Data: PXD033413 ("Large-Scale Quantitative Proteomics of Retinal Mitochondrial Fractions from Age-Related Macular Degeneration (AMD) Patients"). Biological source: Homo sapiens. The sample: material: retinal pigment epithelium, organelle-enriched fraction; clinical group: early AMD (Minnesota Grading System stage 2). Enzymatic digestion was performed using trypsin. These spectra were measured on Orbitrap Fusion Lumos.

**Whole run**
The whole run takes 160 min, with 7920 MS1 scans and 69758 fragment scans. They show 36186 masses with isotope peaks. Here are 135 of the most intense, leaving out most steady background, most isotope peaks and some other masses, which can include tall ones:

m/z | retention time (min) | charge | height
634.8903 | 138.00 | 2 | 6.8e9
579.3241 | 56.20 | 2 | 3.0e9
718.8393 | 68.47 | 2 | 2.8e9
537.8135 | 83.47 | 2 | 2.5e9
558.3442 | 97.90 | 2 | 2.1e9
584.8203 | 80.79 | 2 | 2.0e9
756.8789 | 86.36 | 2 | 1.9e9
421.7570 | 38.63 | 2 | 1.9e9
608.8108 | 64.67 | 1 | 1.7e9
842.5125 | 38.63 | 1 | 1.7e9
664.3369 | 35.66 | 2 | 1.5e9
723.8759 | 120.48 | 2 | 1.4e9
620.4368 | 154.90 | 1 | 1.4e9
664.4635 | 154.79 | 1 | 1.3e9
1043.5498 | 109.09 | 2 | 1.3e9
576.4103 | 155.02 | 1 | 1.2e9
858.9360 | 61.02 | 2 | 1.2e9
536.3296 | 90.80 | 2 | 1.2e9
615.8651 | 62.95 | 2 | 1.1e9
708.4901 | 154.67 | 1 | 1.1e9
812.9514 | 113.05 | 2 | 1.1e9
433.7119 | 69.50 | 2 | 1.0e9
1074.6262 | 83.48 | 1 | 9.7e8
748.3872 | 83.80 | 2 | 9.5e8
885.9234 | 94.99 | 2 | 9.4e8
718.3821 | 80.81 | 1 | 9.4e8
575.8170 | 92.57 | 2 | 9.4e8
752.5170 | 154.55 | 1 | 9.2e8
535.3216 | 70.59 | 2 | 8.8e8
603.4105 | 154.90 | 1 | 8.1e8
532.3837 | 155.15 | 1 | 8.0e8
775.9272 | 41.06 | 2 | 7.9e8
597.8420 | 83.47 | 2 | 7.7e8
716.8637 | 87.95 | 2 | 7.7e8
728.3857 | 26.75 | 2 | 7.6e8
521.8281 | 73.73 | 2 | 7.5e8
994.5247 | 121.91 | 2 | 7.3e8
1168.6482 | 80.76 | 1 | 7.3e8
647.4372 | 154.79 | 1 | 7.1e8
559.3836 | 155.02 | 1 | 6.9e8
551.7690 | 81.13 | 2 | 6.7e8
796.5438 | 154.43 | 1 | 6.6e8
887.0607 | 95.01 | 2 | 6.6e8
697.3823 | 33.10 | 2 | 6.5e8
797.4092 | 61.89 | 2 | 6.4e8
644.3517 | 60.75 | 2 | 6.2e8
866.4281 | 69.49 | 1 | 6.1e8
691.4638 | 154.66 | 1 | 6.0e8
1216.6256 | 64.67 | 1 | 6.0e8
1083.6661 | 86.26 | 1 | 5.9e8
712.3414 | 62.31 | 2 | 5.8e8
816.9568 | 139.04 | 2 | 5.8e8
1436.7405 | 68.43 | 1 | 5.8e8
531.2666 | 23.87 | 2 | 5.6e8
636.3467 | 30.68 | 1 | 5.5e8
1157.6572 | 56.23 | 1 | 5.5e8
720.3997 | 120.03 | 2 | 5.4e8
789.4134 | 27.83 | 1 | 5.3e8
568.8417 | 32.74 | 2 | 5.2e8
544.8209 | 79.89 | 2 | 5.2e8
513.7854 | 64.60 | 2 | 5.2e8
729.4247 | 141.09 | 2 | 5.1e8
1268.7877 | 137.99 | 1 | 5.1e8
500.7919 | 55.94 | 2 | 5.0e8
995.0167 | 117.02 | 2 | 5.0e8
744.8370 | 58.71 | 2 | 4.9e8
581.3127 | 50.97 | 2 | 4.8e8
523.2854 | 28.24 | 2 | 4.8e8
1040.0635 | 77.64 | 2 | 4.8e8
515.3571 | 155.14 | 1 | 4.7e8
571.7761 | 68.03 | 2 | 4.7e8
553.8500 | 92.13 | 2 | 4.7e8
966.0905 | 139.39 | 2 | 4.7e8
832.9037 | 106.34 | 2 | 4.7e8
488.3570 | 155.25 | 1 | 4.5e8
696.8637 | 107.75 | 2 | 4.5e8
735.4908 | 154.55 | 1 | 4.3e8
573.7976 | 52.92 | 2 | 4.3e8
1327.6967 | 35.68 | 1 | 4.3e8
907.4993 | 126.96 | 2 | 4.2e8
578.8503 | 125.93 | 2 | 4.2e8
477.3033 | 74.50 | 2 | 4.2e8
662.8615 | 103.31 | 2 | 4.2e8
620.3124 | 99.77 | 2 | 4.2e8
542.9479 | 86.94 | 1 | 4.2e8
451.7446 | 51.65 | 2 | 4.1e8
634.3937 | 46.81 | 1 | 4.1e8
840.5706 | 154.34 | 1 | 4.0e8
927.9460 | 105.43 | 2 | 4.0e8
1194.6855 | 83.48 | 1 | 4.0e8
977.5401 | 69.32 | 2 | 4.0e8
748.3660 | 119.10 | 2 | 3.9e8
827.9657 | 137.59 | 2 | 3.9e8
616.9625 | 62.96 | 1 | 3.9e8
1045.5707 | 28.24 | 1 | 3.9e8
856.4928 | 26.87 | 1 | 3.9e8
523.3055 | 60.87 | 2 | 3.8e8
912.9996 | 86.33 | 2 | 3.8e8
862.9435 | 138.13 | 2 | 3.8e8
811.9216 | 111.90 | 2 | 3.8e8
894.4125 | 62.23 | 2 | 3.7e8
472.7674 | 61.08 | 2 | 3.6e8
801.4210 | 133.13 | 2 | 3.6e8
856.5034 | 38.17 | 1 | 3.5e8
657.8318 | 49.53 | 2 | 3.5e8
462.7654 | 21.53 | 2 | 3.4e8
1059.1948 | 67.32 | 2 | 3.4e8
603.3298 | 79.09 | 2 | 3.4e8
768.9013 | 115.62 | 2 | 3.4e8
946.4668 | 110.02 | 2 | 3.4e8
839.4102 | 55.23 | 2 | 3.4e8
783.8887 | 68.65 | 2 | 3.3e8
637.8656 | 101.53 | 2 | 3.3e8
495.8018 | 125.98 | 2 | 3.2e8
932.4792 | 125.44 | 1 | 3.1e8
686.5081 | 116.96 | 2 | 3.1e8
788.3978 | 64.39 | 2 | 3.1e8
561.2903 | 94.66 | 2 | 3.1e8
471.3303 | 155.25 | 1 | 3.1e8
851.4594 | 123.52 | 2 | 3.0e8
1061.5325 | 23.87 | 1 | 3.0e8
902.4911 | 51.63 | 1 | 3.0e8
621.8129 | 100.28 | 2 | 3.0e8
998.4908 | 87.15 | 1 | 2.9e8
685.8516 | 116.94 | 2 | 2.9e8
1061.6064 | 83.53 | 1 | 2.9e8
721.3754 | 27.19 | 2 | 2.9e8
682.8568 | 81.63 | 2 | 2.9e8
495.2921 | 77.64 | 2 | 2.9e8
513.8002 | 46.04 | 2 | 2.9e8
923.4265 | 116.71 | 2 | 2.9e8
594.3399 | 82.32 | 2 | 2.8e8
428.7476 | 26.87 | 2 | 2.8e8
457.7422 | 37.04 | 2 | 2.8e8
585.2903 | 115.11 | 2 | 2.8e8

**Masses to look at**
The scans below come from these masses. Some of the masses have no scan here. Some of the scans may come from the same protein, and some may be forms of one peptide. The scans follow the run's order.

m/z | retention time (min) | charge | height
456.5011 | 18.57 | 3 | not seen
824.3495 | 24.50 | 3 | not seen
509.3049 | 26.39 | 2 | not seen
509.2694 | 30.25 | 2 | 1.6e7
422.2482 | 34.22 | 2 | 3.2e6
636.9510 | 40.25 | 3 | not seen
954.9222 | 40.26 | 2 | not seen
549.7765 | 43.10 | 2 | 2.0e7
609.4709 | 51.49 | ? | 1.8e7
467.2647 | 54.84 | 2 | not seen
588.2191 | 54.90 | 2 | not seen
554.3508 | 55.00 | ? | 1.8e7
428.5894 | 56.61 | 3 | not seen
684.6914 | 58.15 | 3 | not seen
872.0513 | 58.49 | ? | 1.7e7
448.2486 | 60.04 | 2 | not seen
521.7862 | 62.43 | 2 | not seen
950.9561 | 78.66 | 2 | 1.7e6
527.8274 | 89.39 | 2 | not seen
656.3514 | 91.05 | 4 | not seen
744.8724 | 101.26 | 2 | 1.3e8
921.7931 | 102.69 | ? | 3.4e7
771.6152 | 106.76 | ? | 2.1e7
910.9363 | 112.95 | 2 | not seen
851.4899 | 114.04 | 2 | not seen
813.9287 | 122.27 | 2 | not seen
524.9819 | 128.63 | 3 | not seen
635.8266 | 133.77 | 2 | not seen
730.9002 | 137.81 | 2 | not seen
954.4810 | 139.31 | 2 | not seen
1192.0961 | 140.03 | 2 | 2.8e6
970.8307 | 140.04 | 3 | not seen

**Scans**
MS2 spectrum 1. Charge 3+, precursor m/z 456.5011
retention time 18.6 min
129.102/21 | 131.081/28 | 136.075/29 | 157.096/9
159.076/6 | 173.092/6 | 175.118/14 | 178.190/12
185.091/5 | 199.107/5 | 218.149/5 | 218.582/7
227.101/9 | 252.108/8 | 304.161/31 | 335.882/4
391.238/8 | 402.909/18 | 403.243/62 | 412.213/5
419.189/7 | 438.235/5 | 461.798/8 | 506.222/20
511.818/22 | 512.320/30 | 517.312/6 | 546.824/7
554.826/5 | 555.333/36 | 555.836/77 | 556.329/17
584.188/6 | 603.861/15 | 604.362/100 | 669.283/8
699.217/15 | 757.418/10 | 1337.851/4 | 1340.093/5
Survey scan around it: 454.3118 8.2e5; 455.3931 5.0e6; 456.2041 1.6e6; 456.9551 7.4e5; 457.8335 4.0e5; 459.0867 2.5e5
Hits:
- HNDC(cam)GDYSDER | confident, 99%
Peak identities: 304.16 (y2), 136.08 (imm Y), 506.22 (y4), 699.22 (b6), 175.12 (y1), 669.28 (y5), 252.11 (b2), 419.19 (y3), 584.19 (b5)

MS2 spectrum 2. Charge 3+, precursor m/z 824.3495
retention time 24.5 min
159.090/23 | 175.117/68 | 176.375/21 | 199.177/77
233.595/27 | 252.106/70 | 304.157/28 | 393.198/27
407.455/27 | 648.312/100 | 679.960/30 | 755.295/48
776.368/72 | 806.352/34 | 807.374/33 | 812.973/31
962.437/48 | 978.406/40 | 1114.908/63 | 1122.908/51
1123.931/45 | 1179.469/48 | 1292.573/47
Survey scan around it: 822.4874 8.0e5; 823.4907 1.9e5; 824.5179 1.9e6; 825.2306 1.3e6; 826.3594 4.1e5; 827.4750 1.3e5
Hits:
- LLC(cam)ENHHC(cam)DSNEWQC(cam)ANKR | probable, 90%
Peak identities: 648.31 (y5), 199.18 (a2), 252.11 (int NH), 175.12 (y1), 755.30 (b12 2+), 1179.47 (b9), 1292.57 (y10), 978.41 (y15 2+), 159.09 (imm W)

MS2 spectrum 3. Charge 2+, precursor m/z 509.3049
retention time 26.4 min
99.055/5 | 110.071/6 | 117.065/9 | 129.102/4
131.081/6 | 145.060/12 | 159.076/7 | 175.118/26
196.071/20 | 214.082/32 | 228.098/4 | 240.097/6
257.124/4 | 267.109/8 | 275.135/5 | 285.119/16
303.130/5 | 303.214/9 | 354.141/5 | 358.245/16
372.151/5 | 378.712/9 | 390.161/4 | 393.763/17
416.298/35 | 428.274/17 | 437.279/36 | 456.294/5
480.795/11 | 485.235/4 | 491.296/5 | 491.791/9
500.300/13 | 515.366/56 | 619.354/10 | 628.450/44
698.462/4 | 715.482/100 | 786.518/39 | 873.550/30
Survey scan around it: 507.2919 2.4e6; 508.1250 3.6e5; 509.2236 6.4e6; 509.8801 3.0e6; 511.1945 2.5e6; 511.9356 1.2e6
Hits:
- GSSASLVLKR | confident, 99%
Peak identities: 715.48 (y6), 515.37 (y4), 628.45 (y5), 786.52 (y7), 437.28 (y8 2+), 416.30 (y3), 214.08 (b3-H2O), 873.55 (y8), 175.12 (y1), 428.27 (y8-H2O 2+), 393.76 (y7 2+), 358.25 (y6 2+), 285.12 (b4-H2O), 500.30 (prec-H2O 2+), 145.06 (b2), 480.80 (y9 2+), 303.21 (y2), 117.07 (a2), 159.08 (int SA), 131.08 (int SA-CO), 372.15 (b5-H2O), 275.14 (a4), 303.13 (b4), 485.24 (b6-H2O), 390.16 (b5), 698.46 (y6-NH3)

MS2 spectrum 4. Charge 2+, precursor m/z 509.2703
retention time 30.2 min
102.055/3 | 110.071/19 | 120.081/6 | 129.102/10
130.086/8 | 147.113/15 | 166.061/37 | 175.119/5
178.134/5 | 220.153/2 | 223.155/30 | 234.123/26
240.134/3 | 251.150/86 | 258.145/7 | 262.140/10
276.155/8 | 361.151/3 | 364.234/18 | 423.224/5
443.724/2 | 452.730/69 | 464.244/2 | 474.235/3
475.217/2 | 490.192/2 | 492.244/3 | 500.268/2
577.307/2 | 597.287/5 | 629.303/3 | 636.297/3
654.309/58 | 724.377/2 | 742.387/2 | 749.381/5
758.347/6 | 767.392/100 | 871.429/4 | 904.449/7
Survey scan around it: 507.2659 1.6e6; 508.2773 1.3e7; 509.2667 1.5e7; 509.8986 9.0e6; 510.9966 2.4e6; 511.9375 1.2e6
Hits:
- IHIGSSFEK | confident, 99%
Peak identities: 767.39 (y7), 251.15 (b2), 452.73 (y8 2+), 654.31 (y6), 223.16 (a2), 110.07 (imm H), 364.23 (b3), 147.11 (y1), 129.10 (y1-H2O), 276.16 (y2), 130.09 (y1-NH3), 258.15 (y2-H2O), 904.45 (y8), 120.08 (imm F), 597.29 (y5), 423.22 (y3), 749.38 (y7-H2O), 871.43 (b8), 492.24 (y4-H2O), 636.30 (y6-H2O), 102.06 (imm E), 500.27 (prec-H2O 2+), 742.39 (b7), 724.38 (b7-H2O), 443.72 (y8-H2O 2+), 577.31 (b6-H2O)

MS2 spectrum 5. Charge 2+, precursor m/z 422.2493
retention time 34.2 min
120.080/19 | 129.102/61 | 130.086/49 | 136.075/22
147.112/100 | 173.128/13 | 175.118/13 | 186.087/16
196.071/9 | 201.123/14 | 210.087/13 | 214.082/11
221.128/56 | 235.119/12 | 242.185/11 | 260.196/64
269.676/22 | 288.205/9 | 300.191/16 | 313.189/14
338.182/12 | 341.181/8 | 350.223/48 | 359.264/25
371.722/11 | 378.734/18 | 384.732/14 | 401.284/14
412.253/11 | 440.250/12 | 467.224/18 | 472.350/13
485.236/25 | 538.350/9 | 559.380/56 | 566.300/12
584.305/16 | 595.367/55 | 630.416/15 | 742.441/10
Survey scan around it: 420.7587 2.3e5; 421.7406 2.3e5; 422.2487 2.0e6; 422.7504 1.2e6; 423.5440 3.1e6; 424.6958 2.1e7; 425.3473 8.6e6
Hits:
- GSS(-h2o)ASLVLK | likely, 80%
- GS(-h2o)SASLVLK | unlikely, 10%
Positional isomers that this scan does not fully resolve.
Peak identities (first sequence): 147.11 (y1), 260.20 (y2), 129.10 (y1-H2O), 559.38 (y5), 130.09 (y1-NH3), 350.22 (y7 2+), 485.24 (b6), 359.26 (y3), 467.22 (b6-H2O), 300.19 (int SLV), 584.31 (b7), 186.09 (a3), 630.42 (y6), 384.73 (y8-H2O 2+), 201.12 (int SL), 173.13 (int SL-CO), 472.35 (y4), 214.08 (b3), 242.19 (y2-H2O), 196.07 (b3-H2O), 341.18 (int S(-h2o)ASL)

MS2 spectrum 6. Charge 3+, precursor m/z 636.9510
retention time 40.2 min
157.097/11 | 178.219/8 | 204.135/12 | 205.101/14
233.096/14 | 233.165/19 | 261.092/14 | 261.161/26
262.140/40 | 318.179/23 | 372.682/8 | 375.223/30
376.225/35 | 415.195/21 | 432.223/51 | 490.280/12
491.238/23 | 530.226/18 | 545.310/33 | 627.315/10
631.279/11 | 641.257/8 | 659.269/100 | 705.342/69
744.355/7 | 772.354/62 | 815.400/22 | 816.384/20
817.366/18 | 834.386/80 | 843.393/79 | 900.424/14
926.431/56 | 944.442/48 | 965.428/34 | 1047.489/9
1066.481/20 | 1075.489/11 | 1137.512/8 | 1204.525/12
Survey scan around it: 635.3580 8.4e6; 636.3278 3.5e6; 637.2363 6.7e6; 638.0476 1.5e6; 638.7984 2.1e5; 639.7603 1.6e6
Hits:
- EREDEIATMEC(cam)INNGK | confident, 99%
Peak identities: 659.27 (b5), 834.39 (y7), 843.39 (b7), 705.34 (y6), 772.35 (b6), 926.43 (b8-H2O), 432.22 (y4), 944.44 (b8), 965.43 (y8), 545.31 (y5), 318.18 (y3), 815.40 (a7), 415.20 (b3), 1066.48 (y9), 530.23 (b4), 817.37 (y7-NH3), 205.10 (int TM-CO), 261.09 (int ME), 233.10 (int TM), 1204.53 (b10), 204.14 (y2), 1075.49 (b9), 631.28 (prec-NH3 3+), 1047.49 (a9), 1137.51 (y10), 641.26 (b5-H2O), 744.36 (a6)

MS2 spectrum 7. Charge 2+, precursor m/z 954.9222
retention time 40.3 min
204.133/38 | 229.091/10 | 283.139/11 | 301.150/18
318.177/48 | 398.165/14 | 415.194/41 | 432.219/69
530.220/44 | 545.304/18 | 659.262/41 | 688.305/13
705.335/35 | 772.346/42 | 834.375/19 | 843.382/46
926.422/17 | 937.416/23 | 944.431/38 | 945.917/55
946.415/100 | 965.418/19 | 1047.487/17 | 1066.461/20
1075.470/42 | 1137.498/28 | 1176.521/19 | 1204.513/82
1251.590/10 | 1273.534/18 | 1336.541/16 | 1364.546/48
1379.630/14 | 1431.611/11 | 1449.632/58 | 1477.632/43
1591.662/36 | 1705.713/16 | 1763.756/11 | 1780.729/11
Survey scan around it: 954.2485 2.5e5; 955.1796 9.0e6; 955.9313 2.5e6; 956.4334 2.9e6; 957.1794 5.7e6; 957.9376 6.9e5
The same neutral mass as scan 6, at another charge and at about the same time. The peaks in common include that scan's y3, y4, y5, y6, y7, y8, y9 and y10.
Hits:
- EREDEIATMEC(cam)INNGK | probable, 85%
- REEDEIATMEC(cam)INNGK | unlikely, 15%
The order of two neighbouring residues is in doubt.
Peak identities (first sequence): 946.42 (prec-NH3 2+), 1204.51 (b10), 432.22 (y4), 1449.63 (a12), 945.92 (prec-H2O 2+), 318.18 (y3), 1364.55 (b11), 843.38 (b7), 530.22 (b4), 1477.63 (b12), 772.35 (b6), 1075.47 (b9), 415.19 (b3), 659.26 (b5), 944.43 (b8), 204.13 (y2), 1591.66 (b13), 705.34 (y6), 1137.50 (y10), 1066.46 (y9), 834.38 (y7), 965.42 (y8), 1176.52 (a10), 545.30 (y5), 301.15 (y3-NH3), 926.42 (b8-H2O), 1705.71 (b14), 1336.54 (a11), 1379.63 (y12), 398.17 (b3-NH3), 688.31 (y6-NH3), 229.09 (int NN)

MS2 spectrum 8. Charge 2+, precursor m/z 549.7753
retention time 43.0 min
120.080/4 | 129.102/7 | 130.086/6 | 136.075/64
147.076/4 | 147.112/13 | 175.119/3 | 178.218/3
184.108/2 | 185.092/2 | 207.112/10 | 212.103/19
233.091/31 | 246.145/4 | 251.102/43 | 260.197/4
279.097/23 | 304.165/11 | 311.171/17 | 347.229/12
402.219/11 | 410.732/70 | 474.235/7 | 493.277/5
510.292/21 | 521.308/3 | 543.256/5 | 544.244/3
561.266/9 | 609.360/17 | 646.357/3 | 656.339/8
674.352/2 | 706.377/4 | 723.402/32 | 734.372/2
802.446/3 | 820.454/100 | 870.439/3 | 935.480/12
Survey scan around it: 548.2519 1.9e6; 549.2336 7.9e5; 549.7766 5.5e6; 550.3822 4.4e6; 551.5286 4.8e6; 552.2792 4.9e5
Hits:
- YDPNVYSIK | confident, 99%
Peak identities: 820.45 (y7), 410.73 (y7 2+), 136.08 (imm Y), 251.10 (a2), 723.40 (y6), 279.10 (b2), 510.29 (y4), 212.10 (int PN), 311.17 (int PNV), 609.36 (y5), 147.11 (y1), 347.23 (y3), 935.48 (y8), 402.22 (y7-NH3 2+), 561.27 (int PNVYS), 474.24 (int PNVY), 129.10 (y1-H2O), 130.09 (y1-NH3), 260.20 (y2), 706.38 (y6-NH3), 802.45 (y7-H2O), 674.35 (int PNVYSI), 184.11 (int PN-CO)

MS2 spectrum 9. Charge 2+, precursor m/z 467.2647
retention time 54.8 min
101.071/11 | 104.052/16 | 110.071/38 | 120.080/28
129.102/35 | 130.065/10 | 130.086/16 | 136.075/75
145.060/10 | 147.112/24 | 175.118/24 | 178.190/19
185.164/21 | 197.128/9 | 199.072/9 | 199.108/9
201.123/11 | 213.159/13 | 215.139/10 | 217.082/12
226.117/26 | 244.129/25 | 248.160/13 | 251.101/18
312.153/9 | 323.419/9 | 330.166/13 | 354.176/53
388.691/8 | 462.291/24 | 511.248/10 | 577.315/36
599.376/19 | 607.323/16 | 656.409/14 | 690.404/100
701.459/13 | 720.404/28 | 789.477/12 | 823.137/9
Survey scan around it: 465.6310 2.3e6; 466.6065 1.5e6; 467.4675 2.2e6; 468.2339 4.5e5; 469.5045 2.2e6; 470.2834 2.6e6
Hits:
- SGVLDTLTK | confident, 99%
Peak identities: 690.40 (y6), 577.32 (y5), 129.10 (y1-H2O), 226.12 (b3-H2O), 244.13 (b3), 147.11 (y1), 462.29 (y4), 130.09 (y1-NH3), 330.17 (int LDT), 248.16 (y2), 789.48 (y7), 145.06 (b2), 312.15 (int LDT-H2O)

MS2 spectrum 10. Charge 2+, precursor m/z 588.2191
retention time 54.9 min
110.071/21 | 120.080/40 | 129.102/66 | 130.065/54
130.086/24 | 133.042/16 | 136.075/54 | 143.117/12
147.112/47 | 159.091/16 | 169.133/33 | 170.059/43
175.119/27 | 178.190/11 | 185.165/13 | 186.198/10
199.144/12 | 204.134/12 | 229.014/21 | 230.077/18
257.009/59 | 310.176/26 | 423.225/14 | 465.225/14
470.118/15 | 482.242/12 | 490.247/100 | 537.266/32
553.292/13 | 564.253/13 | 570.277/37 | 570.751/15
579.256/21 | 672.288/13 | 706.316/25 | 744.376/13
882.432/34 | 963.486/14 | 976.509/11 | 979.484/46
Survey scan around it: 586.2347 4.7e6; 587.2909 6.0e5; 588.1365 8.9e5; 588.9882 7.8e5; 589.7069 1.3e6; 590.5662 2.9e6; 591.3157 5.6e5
Hits: unknown

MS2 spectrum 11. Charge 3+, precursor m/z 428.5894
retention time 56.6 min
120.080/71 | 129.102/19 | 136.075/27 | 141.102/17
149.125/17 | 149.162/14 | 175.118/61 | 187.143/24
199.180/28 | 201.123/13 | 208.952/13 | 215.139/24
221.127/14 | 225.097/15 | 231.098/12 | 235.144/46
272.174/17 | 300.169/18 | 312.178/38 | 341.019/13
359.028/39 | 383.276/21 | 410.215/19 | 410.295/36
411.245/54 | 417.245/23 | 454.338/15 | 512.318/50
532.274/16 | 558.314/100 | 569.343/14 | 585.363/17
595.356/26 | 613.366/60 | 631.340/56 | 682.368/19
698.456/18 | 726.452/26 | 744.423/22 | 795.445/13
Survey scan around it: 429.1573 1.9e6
Hits:
- RLLETLFVHR | confident, 99%
Peak identities: 558.31 (y4), 120.08 (imm F), 175.12 (y1), 613.37 (b5), 411.25 (y3), 512.32 (b4), 312.18 (y2), 595.36 (b5-H2O), 726.45 (b6), 215.14 (int TL), 187.14 (int TL-CO), 383.28 (b3), 698.46 (a6), 231.10 (int ET)

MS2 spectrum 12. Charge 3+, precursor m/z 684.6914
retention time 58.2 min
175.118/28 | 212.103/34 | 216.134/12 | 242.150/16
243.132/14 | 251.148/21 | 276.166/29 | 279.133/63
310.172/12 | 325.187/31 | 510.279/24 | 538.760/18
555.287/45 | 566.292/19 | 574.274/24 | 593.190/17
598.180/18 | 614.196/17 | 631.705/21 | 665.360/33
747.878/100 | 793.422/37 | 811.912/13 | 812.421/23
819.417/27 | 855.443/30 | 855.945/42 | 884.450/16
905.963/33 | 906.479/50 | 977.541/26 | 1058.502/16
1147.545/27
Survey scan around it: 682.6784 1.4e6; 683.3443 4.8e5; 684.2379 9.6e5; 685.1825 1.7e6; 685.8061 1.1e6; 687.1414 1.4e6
Hits:
- GALTSKPYAFTARPWETR | probable, 90%
Peak identities: 747.88 (y12 2+), 855.95 (y14 2+ M+1), 905.96 (y15 2+), 325.19 (b4-H2O), 855.44 (y14 2+), 276.17 (y2), 175.12 (y1), 242.15 (b3)

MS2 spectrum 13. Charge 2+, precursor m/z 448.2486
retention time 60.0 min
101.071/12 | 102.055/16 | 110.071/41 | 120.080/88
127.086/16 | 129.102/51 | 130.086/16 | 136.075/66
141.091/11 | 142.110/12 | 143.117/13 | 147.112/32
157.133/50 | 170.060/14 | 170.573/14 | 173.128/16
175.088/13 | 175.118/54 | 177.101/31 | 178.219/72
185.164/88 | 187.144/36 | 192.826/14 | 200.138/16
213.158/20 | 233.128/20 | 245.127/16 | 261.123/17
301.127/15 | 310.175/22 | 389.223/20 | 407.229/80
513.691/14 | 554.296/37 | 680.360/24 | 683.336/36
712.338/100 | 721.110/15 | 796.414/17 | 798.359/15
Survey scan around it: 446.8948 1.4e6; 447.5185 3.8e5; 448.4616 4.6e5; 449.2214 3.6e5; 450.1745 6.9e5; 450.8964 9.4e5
Hits:
- VIEFPYK | confident, 99%
Peak identities: 185.16 (a2), 120.08 (imm F), 407.23 (y3), 136.08 (imm Y), 129.10 (y1-H2O), 554.30 (y4), 683.34 (y5), 147.11 (y1), 310.18 (y2), 213.16 (b2), 796.41 (y6), 102.06 (imm E), 130.09 (y1-NH3)

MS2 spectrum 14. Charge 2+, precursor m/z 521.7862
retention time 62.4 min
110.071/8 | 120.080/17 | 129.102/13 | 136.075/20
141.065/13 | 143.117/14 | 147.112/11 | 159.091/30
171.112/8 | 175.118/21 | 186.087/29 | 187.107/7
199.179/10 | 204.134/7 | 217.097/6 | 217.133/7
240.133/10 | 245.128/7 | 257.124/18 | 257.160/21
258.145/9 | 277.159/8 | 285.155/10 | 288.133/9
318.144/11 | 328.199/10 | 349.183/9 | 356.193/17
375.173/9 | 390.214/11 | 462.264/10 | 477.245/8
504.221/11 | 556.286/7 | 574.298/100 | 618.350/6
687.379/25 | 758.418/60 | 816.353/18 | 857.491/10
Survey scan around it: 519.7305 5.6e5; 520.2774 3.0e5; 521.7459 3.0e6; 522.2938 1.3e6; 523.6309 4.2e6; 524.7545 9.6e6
Hits:
- GGAVAIPSWGK | confident, 99%
Peak identities: 574.30 (y5), 758.42 (y7), 159.09 (imm W), 186.09 (b3), 687.38 (y6), 257.16 (a4), 356.19 (b5), 143.12 (int AV-CO), 129.10 (y1-H2O), 390.21 (y3), 147.11 (y1), 285.16 (b4), 857.49 (y8), 328.20 (a5), 171.11 (int AV), 477.25 (y4), 556.29 (y5-H2O), 187.11 (y2-NH3), 204.13 (y2)

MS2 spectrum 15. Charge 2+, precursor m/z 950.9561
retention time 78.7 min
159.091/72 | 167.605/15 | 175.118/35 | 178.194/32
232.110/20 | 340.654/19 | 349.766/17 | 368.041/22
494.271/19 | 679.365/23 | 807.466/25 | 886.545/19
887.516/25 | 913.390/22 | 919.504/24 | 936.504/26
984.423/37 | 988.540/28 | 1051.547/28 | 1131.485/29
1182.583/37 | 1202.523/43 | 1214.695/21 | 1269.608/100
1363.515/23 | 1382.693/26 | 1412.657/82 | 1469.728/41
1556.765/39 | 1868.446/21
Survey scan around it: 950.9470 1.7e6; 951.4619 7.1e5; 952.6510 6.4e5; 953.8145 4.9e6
Hits:
- ASWSSLSMDEKVELYR | confident, 99%
Peak identities: 1269.61 (y10), 159.09 (imm W), 1469.73 (y12), 1556.77 (y13), 1182.58 (y9), 175.12 (y1), 1051.55 (y8), 1382.69 (y11), 936.50 (y7), 807.47 (y6), 919.50 (y7-NH3), 679.37 (y5)

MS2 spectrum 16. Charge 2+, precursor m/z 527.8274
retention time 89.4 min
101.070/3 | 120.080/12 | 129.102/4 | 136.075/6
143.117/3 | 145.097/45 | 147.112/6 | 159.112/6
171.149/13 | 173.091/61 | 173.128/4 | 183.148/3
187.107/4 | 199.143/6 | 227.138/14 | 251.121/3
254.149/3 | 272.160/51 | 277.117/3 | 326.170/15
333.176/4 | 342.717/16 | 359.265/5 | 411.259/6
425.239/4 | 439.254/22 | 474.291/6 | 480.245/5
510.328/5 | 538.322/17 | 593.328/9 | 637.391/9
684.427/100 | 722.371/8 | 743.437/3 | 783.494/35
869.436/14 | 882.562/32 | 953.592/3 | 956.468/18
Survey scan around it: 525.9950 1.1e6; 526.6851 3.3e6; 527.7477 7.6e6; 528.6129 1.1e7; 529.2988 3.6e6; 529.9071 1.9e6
Hits:
- TAVVPLDLVK | confident, 99%
Peak identities: 684.43 (y6), 173.09 (b2), 272.16 (b3), 145.10 (a2), 783.49 (y7), 882.56 (y8), 439.25 (int PLDL), 538.32 (int PLDLV), 342.72 (y6 2+), 326.17 (int PLD), 171.15 (int VV-CO), 474.29 (y4), 199.14 (int VV), 147.11 (y1), 359.27 (y3), 129.10 (y1-H2O), 425.24 (int VPLD), 953.59 (y9), 254.15 (b3-H2O)

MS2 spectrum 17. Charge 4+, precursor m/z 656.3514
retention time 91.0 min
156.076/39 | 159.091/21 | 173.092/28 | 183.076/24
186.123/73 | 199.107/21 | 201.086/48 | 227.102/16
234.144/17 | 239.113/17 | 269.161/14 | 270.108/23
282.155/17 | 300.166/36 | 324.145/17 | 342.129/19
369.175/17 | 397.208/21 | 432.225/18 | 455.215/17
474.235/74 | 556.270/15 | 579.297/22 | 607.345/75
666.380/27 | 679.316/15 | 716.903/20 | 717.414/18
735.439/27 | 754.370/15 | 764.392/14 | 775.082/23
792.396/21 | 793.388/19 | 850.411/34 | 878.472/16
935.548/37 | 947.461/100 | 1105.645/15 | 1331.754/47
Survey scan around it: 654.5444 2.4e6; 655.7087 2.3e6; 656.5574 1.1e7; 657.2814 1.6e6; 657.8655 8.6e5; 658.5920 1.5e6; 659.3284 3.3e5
Hits:
- GKNPEDLIWHTPEGISIKPLYSK | confident, 99%
Peak identities: 607.35 (y5), 186.12 (b2), 1331.75 (y12), 935.55 (y8), 300.17 (b3), 666.38 (y12 2+), 735.44 (y6), 775.08 (y20 3+), 159.09 (imm W), 397.21 (y3), 199.11 (y3 2+), 716.90 (y13 2+), 342.13 (int PED), 455.22 (int PEDL), 282.16 (b3-H2O), 239.11 (int HT), 234.14 (y2), 324.15 (int WH), 369.18 (b7-NH3 2+), 878.47 (y15 2+), 227.10 (int PE), 754.37 (b7)

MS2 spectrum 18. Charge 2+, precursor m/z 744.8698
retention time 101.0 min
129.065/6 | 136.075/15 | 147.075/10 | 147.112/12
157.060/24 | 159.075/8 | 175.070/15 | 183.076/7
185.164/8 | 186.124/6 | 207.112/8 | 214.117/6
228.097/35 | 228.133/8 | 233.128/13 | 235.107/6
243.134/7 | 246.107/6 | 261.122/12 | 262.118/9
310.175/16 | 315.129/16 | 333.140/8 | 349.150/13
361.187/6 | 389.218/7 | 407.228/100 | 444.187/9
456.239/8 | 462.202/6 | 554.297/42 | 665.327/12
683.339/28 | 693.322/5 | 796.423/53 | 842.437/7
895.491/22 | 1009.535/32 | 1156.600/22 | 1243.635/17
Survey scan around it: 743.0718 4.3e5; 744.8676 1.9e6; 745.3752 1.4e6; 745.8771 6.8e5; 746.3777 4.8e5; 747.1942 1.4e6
Compared with scan 13, the neutral mass is about 593.24 Da heavier. Shared peaks include that scan's y1, y2, y3, y4, y5 and y6.
Hits:
- SSASFNVIEFPYK | confident, 99%
Peak identities: 407.23 (y3), 796.42 (y6), 554.30 (y4), 228.10 (b3-H2O), 1009.54 (y8), 683.34 (y5), 157.06 (b2-H2O), 895.49 (y7), 1156.60 (y9), 1243.64 (y10), 310.18 (y2), 315.13 (b4-H2O), 175.07 (b2), 136.08 (imm Y), 349.15 (int SFN), 233.13 (int PY-CO), 261.12 (int PY), 147.11 (y1), 665.33 (y5-H2O), 147.08 (a2), 262.12 (int FN), 207.11 (int SF-CO), 333.14 (b4), 159.08 (int SA), 243.13 (int IE), 389.22 (y3-H2O), 214.12 (int NV), 361.19 (int FNV), 186.12 (int NV-CO), 462.20 (b5-H2O), 246.11 (b3), 235.11 (int SF), 693.32 (b7)

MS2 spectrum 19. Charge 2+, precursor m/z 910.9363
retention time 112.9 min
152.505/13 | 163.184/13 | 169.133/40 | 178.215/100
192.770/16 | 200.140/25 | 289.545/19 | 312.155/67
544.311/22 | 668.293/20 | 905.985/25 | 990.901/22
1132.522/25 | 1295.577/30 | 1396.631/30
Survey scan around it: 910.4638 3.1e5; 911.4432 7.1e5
Hits:
- PVDLTYTYDHLGDSPK | probable, 90%
Peak identities: 312.16 (b3), 169.13 (a2), 1295.58 (y11), 1396.63 (y12), 1132.52 (y10)

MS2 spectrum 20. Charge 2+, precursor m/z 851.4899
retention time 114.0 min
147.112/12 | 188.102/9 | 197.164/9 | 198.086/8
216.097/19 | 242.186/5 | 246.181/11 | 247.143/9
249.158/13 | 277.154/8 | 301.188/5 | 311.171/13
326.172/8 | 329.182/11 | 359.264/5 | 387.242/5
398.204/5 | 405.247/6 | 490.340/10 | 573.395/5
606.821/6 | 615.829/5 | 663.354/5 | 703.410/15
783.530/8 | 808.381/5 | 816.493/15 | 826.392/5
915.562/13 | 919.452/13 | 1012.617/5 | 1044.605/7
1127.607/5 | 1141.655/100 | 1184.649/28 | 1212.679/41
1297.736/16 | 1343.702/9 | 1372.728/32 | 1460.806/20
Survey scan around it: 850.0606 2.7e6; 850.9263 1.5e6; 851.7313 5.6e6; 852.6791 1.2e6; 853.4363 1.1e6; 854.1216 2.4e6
Hits:
- KIYIGDDNPLTLIVK | confident, 99%
Peak identities: 1184.65 (y11), 1460.81 (y13), 1297.74 (y12), 919.45 (b8), 147.11 (y1), 246.18 (y2), 1343.70 (b12), 783.53 (y7), 606.82 (b11-H2O 2+), 405.25 (b3), 359.26 (y3), 573.40 (y5), 387.24 (b3-H2O), 615.83 (b11 2+), 663.35 (b12-H2O 2+), 1012.62 (y9), 242.19 (b2)
Likely interfering peptide: NTLC(cam)APEVISLINTR, 2+, precursor 850.95. Ions: 216.10 (b2), 329.18 (b3), 703.41 (y6), 816.49 (y7), 915.56 (y8), 1044.61 (y9), 1141.66 (y10), 1372.73 (y12)

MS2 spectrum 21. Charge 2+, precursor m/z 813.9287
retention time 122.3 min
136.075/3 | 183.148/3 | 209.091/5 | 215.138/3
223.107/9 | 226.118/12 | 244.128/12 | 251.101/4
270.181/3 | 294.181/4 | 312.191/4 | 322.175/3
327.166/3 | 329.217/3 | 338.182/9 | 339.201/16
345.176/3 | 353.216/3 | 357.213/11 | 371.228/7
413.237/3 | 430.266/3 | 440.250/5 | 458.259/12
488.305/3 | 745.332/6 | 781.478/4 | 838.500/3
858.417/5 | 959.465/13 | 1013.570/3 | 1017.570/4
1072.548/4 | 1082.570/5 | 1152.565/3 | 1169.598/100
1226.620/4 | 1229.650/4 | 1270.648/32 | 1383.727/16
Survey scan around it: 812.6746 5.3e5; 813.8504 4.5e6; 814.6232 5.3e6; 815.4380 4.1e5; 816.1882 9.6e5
Hits:
- DKLTPITIFMEYR | confident, 99%
Peak identities: 1169.60 (y9), 1270.65 (y10), 1383.73 (y11), 339.20 (b3-H2O), 959.47 (y7), 244.13 (b2), 226.12 (b2-H2O), 458.26 (b4), 357.21 (b3), 338.18 (y2), 745.33 (y5), 858.42 (y6), 440.25 (b4-H2O), 1072.55 (y8), 312.19 (int LTP), 294.18 (int LTP-H2O), 430.27 (a4), 1152.57 (y9-NH3), 136.08 (imm Y), 413.24 (int TPIT), 329.22 (a3), 215.14 (int LT)

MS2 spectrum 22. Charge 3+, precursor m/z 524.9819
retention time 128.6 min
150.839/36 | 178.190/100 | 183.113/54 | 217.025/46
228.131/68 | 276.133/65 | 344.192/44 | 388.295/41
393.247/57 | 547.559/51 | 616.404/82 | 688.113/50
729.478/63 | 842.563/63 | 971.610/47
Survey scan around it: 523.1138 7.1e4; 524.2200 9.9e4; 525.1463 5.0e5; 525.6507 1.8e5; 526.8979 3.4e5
Hits:
- LNFQVELLLDKLK | confident, 99%
Peak identities: 616.40 (y5), 228.13 (b2), 276.13 (int FQ), 729.48 (y6), 842.56 (y7), 971.61 (y8), 388.30 (y3)

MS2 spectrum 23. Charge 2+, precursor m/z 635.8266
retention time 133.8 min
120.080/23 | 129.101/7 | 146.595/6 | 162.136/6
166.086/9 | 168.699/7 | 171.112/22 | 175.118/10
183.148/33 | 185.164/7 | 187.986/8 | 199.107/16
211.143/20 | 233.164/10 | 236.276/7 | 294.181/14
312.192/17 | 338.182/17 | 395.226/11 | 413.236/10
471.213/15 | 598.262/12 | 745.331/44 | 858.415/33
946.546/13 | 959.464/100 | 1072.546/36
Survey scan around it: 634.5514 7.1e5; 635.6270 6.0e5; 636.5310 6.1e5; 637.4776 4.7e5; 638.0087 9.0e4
Against scan 21, this peptide measures about 356.20 Da lighter. Shared peaks include scan 21's y2, y5, y6, y7 and y8.
Hits:
- TPITIFMEYR | confident, 99%
Peak identities: 959.46 (y7), 745.33 (y5), 1072.55 (y8), 858.42 (y6), 183.15 (int PI-CO), 120.08 (imm F), 171.11 (a2), 211.14 (int PI), 338.18 (y2), 312.19 (b3), 199.11 (b2), 294.18 (b3-H2O), 598.26 (y4), 395.23 (b4-H2O), 175.12 (y1), 413.24 (b4)

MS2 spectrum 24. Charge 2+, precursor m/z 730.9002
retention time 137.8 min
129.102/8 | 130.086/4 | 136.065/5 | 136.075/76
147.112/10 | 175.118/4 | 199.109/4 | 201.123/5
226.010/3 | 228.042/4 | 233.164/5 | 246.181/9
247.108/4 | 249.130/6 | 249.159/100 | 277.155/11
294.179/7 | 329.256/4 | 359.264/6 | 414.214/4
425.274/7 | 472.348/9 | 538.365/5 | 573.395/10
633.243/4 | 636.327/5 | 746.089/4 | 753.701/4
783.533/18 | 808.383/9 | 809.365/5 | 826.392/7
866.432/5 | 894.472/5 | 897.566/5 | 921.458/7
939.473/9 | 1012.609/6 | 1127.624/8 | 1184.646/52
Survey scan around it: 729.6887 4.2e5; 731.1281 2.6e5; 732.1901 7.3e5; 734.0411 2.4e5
Compared with scan 20, this peptide measures about 241.18 Da lighter. Recurring here: that scan's y1, y2, y3, y5, y7, y9 and y11.
Hits:
- YIGDDNPLTLIVK | confident, 99%
Peak identities: 249.16 (a2), 136.08 (imm Y), 1184.65 (y11), 783.53 (y7), 277.16 (b2), 573.40 (y5), 147.11 (y1), 246.18 (y2), 472.35 (y4), 1127.62 (y10), 129.10 (y1-H2O), 425.27 (int PLTL), 1012.61 (y9), 359.26 (y3), 897.57 (y8), 130.09 (y1-NH3)

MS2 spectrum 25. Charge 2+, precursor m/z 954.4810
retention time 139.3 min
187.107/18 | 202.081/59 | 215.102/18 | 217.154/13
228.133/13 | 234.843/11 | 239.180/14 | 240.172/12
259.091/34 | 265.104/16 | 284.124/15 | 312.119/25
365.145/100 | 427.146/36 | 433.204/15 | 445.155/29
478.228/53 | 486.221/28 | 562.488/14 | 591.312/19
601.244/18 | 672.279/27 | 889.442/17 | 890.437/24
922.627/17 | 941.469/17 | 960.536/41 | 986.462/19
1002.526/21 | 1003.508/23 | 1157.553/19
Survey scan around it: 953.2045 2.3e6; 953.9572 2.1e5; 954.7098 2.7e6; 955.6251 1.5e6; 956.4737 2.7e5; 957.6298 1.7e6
Hits:
- SNYLLNTTIAGVEEADVV | probable, 90%
Peak identities: 365.15 (b3), 202.08 (b2), 478.23 (b4), 259.09 (int EE), 445.16 (int EEAD), 1003.51 (b9-NH3), 1002.53 (b9-H2O), 591.31 (b5), 187.11 (int DV-CO), 215.10 (int DV), 889.44 (b8-H2O), 217.15 (y2), 228.13 (int LN)

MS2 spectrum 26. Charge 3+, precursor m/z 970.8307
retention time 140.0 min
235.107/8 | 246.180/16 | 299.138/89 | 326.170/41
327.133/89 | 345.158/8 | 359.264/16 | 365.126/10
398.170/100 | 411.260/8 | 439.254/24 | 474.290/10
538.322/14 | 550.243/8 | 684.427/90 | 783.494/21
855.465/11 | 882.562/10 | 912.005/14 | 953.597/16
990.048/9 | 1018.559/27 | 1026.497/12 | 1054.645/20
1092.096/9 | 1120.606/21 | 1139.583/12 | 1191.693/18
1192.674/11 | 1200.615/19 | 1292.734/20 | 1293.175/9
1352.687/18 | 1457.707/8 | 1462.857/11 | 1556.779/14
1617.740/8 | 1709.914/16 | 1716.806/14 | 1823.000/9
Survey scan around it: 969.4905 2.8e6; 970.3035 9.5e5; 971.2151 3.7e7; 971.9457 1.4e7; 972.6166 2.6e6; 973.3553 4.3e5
Against scan 16, this peptide measures about 1855.83 Da heavier. Shared peaks include scan 16's y3, y4, y6, y7, y8 and y9.
Hits:
- YYALC(cam)GFGGVLSC(cam)GLTHTAVVPLDLVK | confident, 99%
Peak identities: 398.17 (b3), 684.43 (y6), 299.14 (a2), 327.13 (b2), 326.17 (int PLD), 1018.56 (y20 2+), 439.25 (int PLDL), 783.49 (y7), 1120.61 (y22 2+), 1054.65 (y10), 1200.62 (y23 2+), 246.18 (y2), 359.26 (y3), 1709.91 (y16), 953.60 (y9), 912.01 (y17 2+), 538.32 (int PLDLV), 1462.86 (y14), 855.47 (y16 2+), 474.29 (y4), 365.13 (int C(cam)GF), 882.56 (y8), 990.05 (y19 2+), 1092.10 (y21 2+), 1823.00 (y17), 235.11 (int YA), 345.16 (int ALC(cam))

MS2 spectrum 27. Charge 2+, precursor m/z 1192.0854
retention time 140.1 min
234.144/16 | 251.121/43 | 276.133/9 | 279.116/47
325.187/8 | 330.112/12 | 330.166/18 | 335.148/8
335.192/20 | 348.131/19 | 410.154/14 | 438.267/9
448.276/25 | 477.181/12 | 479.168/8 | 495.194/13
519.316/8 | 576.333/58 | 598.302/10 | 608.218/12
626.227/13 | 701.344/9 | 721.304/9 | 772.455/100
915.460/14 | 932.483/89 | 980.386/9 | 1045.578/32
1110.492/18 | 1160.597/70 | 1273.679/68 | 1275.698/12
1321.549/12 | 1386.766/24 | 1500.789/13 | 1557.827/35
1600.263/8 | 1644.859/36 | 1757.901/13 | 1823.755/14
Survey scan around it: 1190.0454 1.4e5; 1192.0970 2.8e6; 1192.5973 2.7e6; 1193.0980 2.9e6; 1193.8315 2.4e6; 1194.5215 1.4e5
Hits:
- MFMSELSGNIIDIC(cam)PVGALTSK | confident, 99%
Peak identities: 772.46 (y8), 932.48 (y9), 1160.60 (y11), 1273.68 (y12), 576.33 (y6), 279.12 (b2), 251.12 (a2), 1644.86 (y16), 1557.83 (y15), 1045.58 (y10), 448.28 (y4), 1386.77 (y13), 335.19 (y3), 1110.49 (b10), 330.17 (int SEL), 234.14 (y2), 915.46 (y9-NH3), 410.15 (b3), 626.23 (b5), 608.22 (b5-H2O), 980.39 (b9-NH3), 721.30 (b6-H2O), 438.27 (int PVGAL), 325.19 (int PVGA), 519.32 (y5)

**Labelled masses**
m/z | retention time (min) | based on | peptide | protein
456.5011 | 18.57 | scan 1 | HNDC(cam)GDYSDER | LRP2
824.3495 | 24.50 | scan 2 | LLC(cam)ENHHC(cam)DSNEWQC(cam)ANKR | LRP2
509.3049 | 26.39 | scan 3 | GSSASLVLKR | SLC25A3
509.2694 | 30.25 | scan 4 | IHIGSSFEK | CPB2
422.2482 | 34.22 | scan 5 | GSS(-h2o)ASLVLK (site uncertain) | SLC25A3
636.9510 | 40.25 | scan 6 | EREDEIATMEC(cam)INNGK | ALDH9A1
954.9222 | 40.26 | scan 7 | EREDEIATMEC(cam)INNGK | ALDH9A1
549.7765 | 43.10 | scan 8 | YDPNVYSIK | ITGAV
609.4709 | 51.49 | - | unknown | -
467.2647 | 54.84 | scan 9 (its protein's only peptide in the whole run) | SGVLDTLTK | MYCBP (rests on one peptide)
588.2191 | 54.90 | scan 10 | unknown | -
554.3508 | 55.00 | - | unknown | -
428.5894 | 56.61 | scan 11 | RLLETLFVHR | TECR
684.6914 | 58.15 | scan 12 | GALTSKPYAFTARPWETR | NDUFS1
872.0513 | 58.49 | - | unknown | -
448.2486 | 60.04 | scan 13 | VIEFPYK | ITGAV
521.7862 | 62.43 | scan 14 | GGAVAIPSWGK | LSS
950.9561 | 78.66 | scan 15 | ASWSSLSMDEKVELYR | COX4I1
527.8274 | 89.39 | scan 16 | TAVVPLDLVK | a variant or close relative of SLC25A3
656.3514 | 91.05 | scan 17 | GKNPEDLIWHTPEGISIKPLYSK | MMUT
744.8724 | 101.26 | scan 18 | SSASFNVIEFPYK | ITGAV
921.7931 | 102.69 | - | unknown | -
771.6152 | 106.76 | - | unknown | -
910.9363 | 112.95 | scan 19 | PVDLTYTYDHLGDSPK | NDUFS1
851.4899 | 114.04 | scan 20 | KIYIGDDNPLTLIVK | ITGAV
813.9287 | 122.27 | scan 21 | DKLTPITIFMEYR | ITGAV
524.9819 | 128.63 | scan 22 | LNFQVELLLDKLK | ITGAV
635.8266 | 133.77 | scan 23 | TPITIFMEYR | ITGAV
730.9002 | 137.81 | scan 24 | YIGDDNPLTLIVK | ITGAV
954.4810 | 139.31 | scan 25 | SNYLLNTTIAGVEEADVV | NDUFS1
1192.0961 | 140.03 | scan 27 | MFMSELSGNIIDIC(cam)PVGALTSK | NDUFS1
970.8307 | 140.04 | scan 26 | YYALC(cam)GFGGVLSC(cam)GLTHTAVVPLDLVK | a variant or close relative of SLC25A3

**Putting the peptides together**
- Scans 1 and 2: 2 peptides of Low-density lipoprotein receptor-related protein 2 (LRP2, P98164). These scans cover residues 3015-3025 and 3587-3605 of its 4655 residues.
- Scans 3, 5, 16 and 26: 4 peptides of Solute carrier family 25 member 3 (SLC25A3, Q00325) or of its close relatives.
- Scans 8, 13, 18, 20, 21, 22, 23 and 24: 8 peptides of Integrin alpha-V (ITGAV, P06756). These scans cover residues 225-233, 521-533, 580-592, 646-660 and 952-964 of its 1048 residues.
- Scans 12, 19, 25 and 27: 4 peptides of NADH-ubiquinone oxidoreductase 75 kDa subunit, mitochondrial (NDUFS1, P28331). These scans cover residues 213-246, 383-400 and 435-450 of its 727 residues.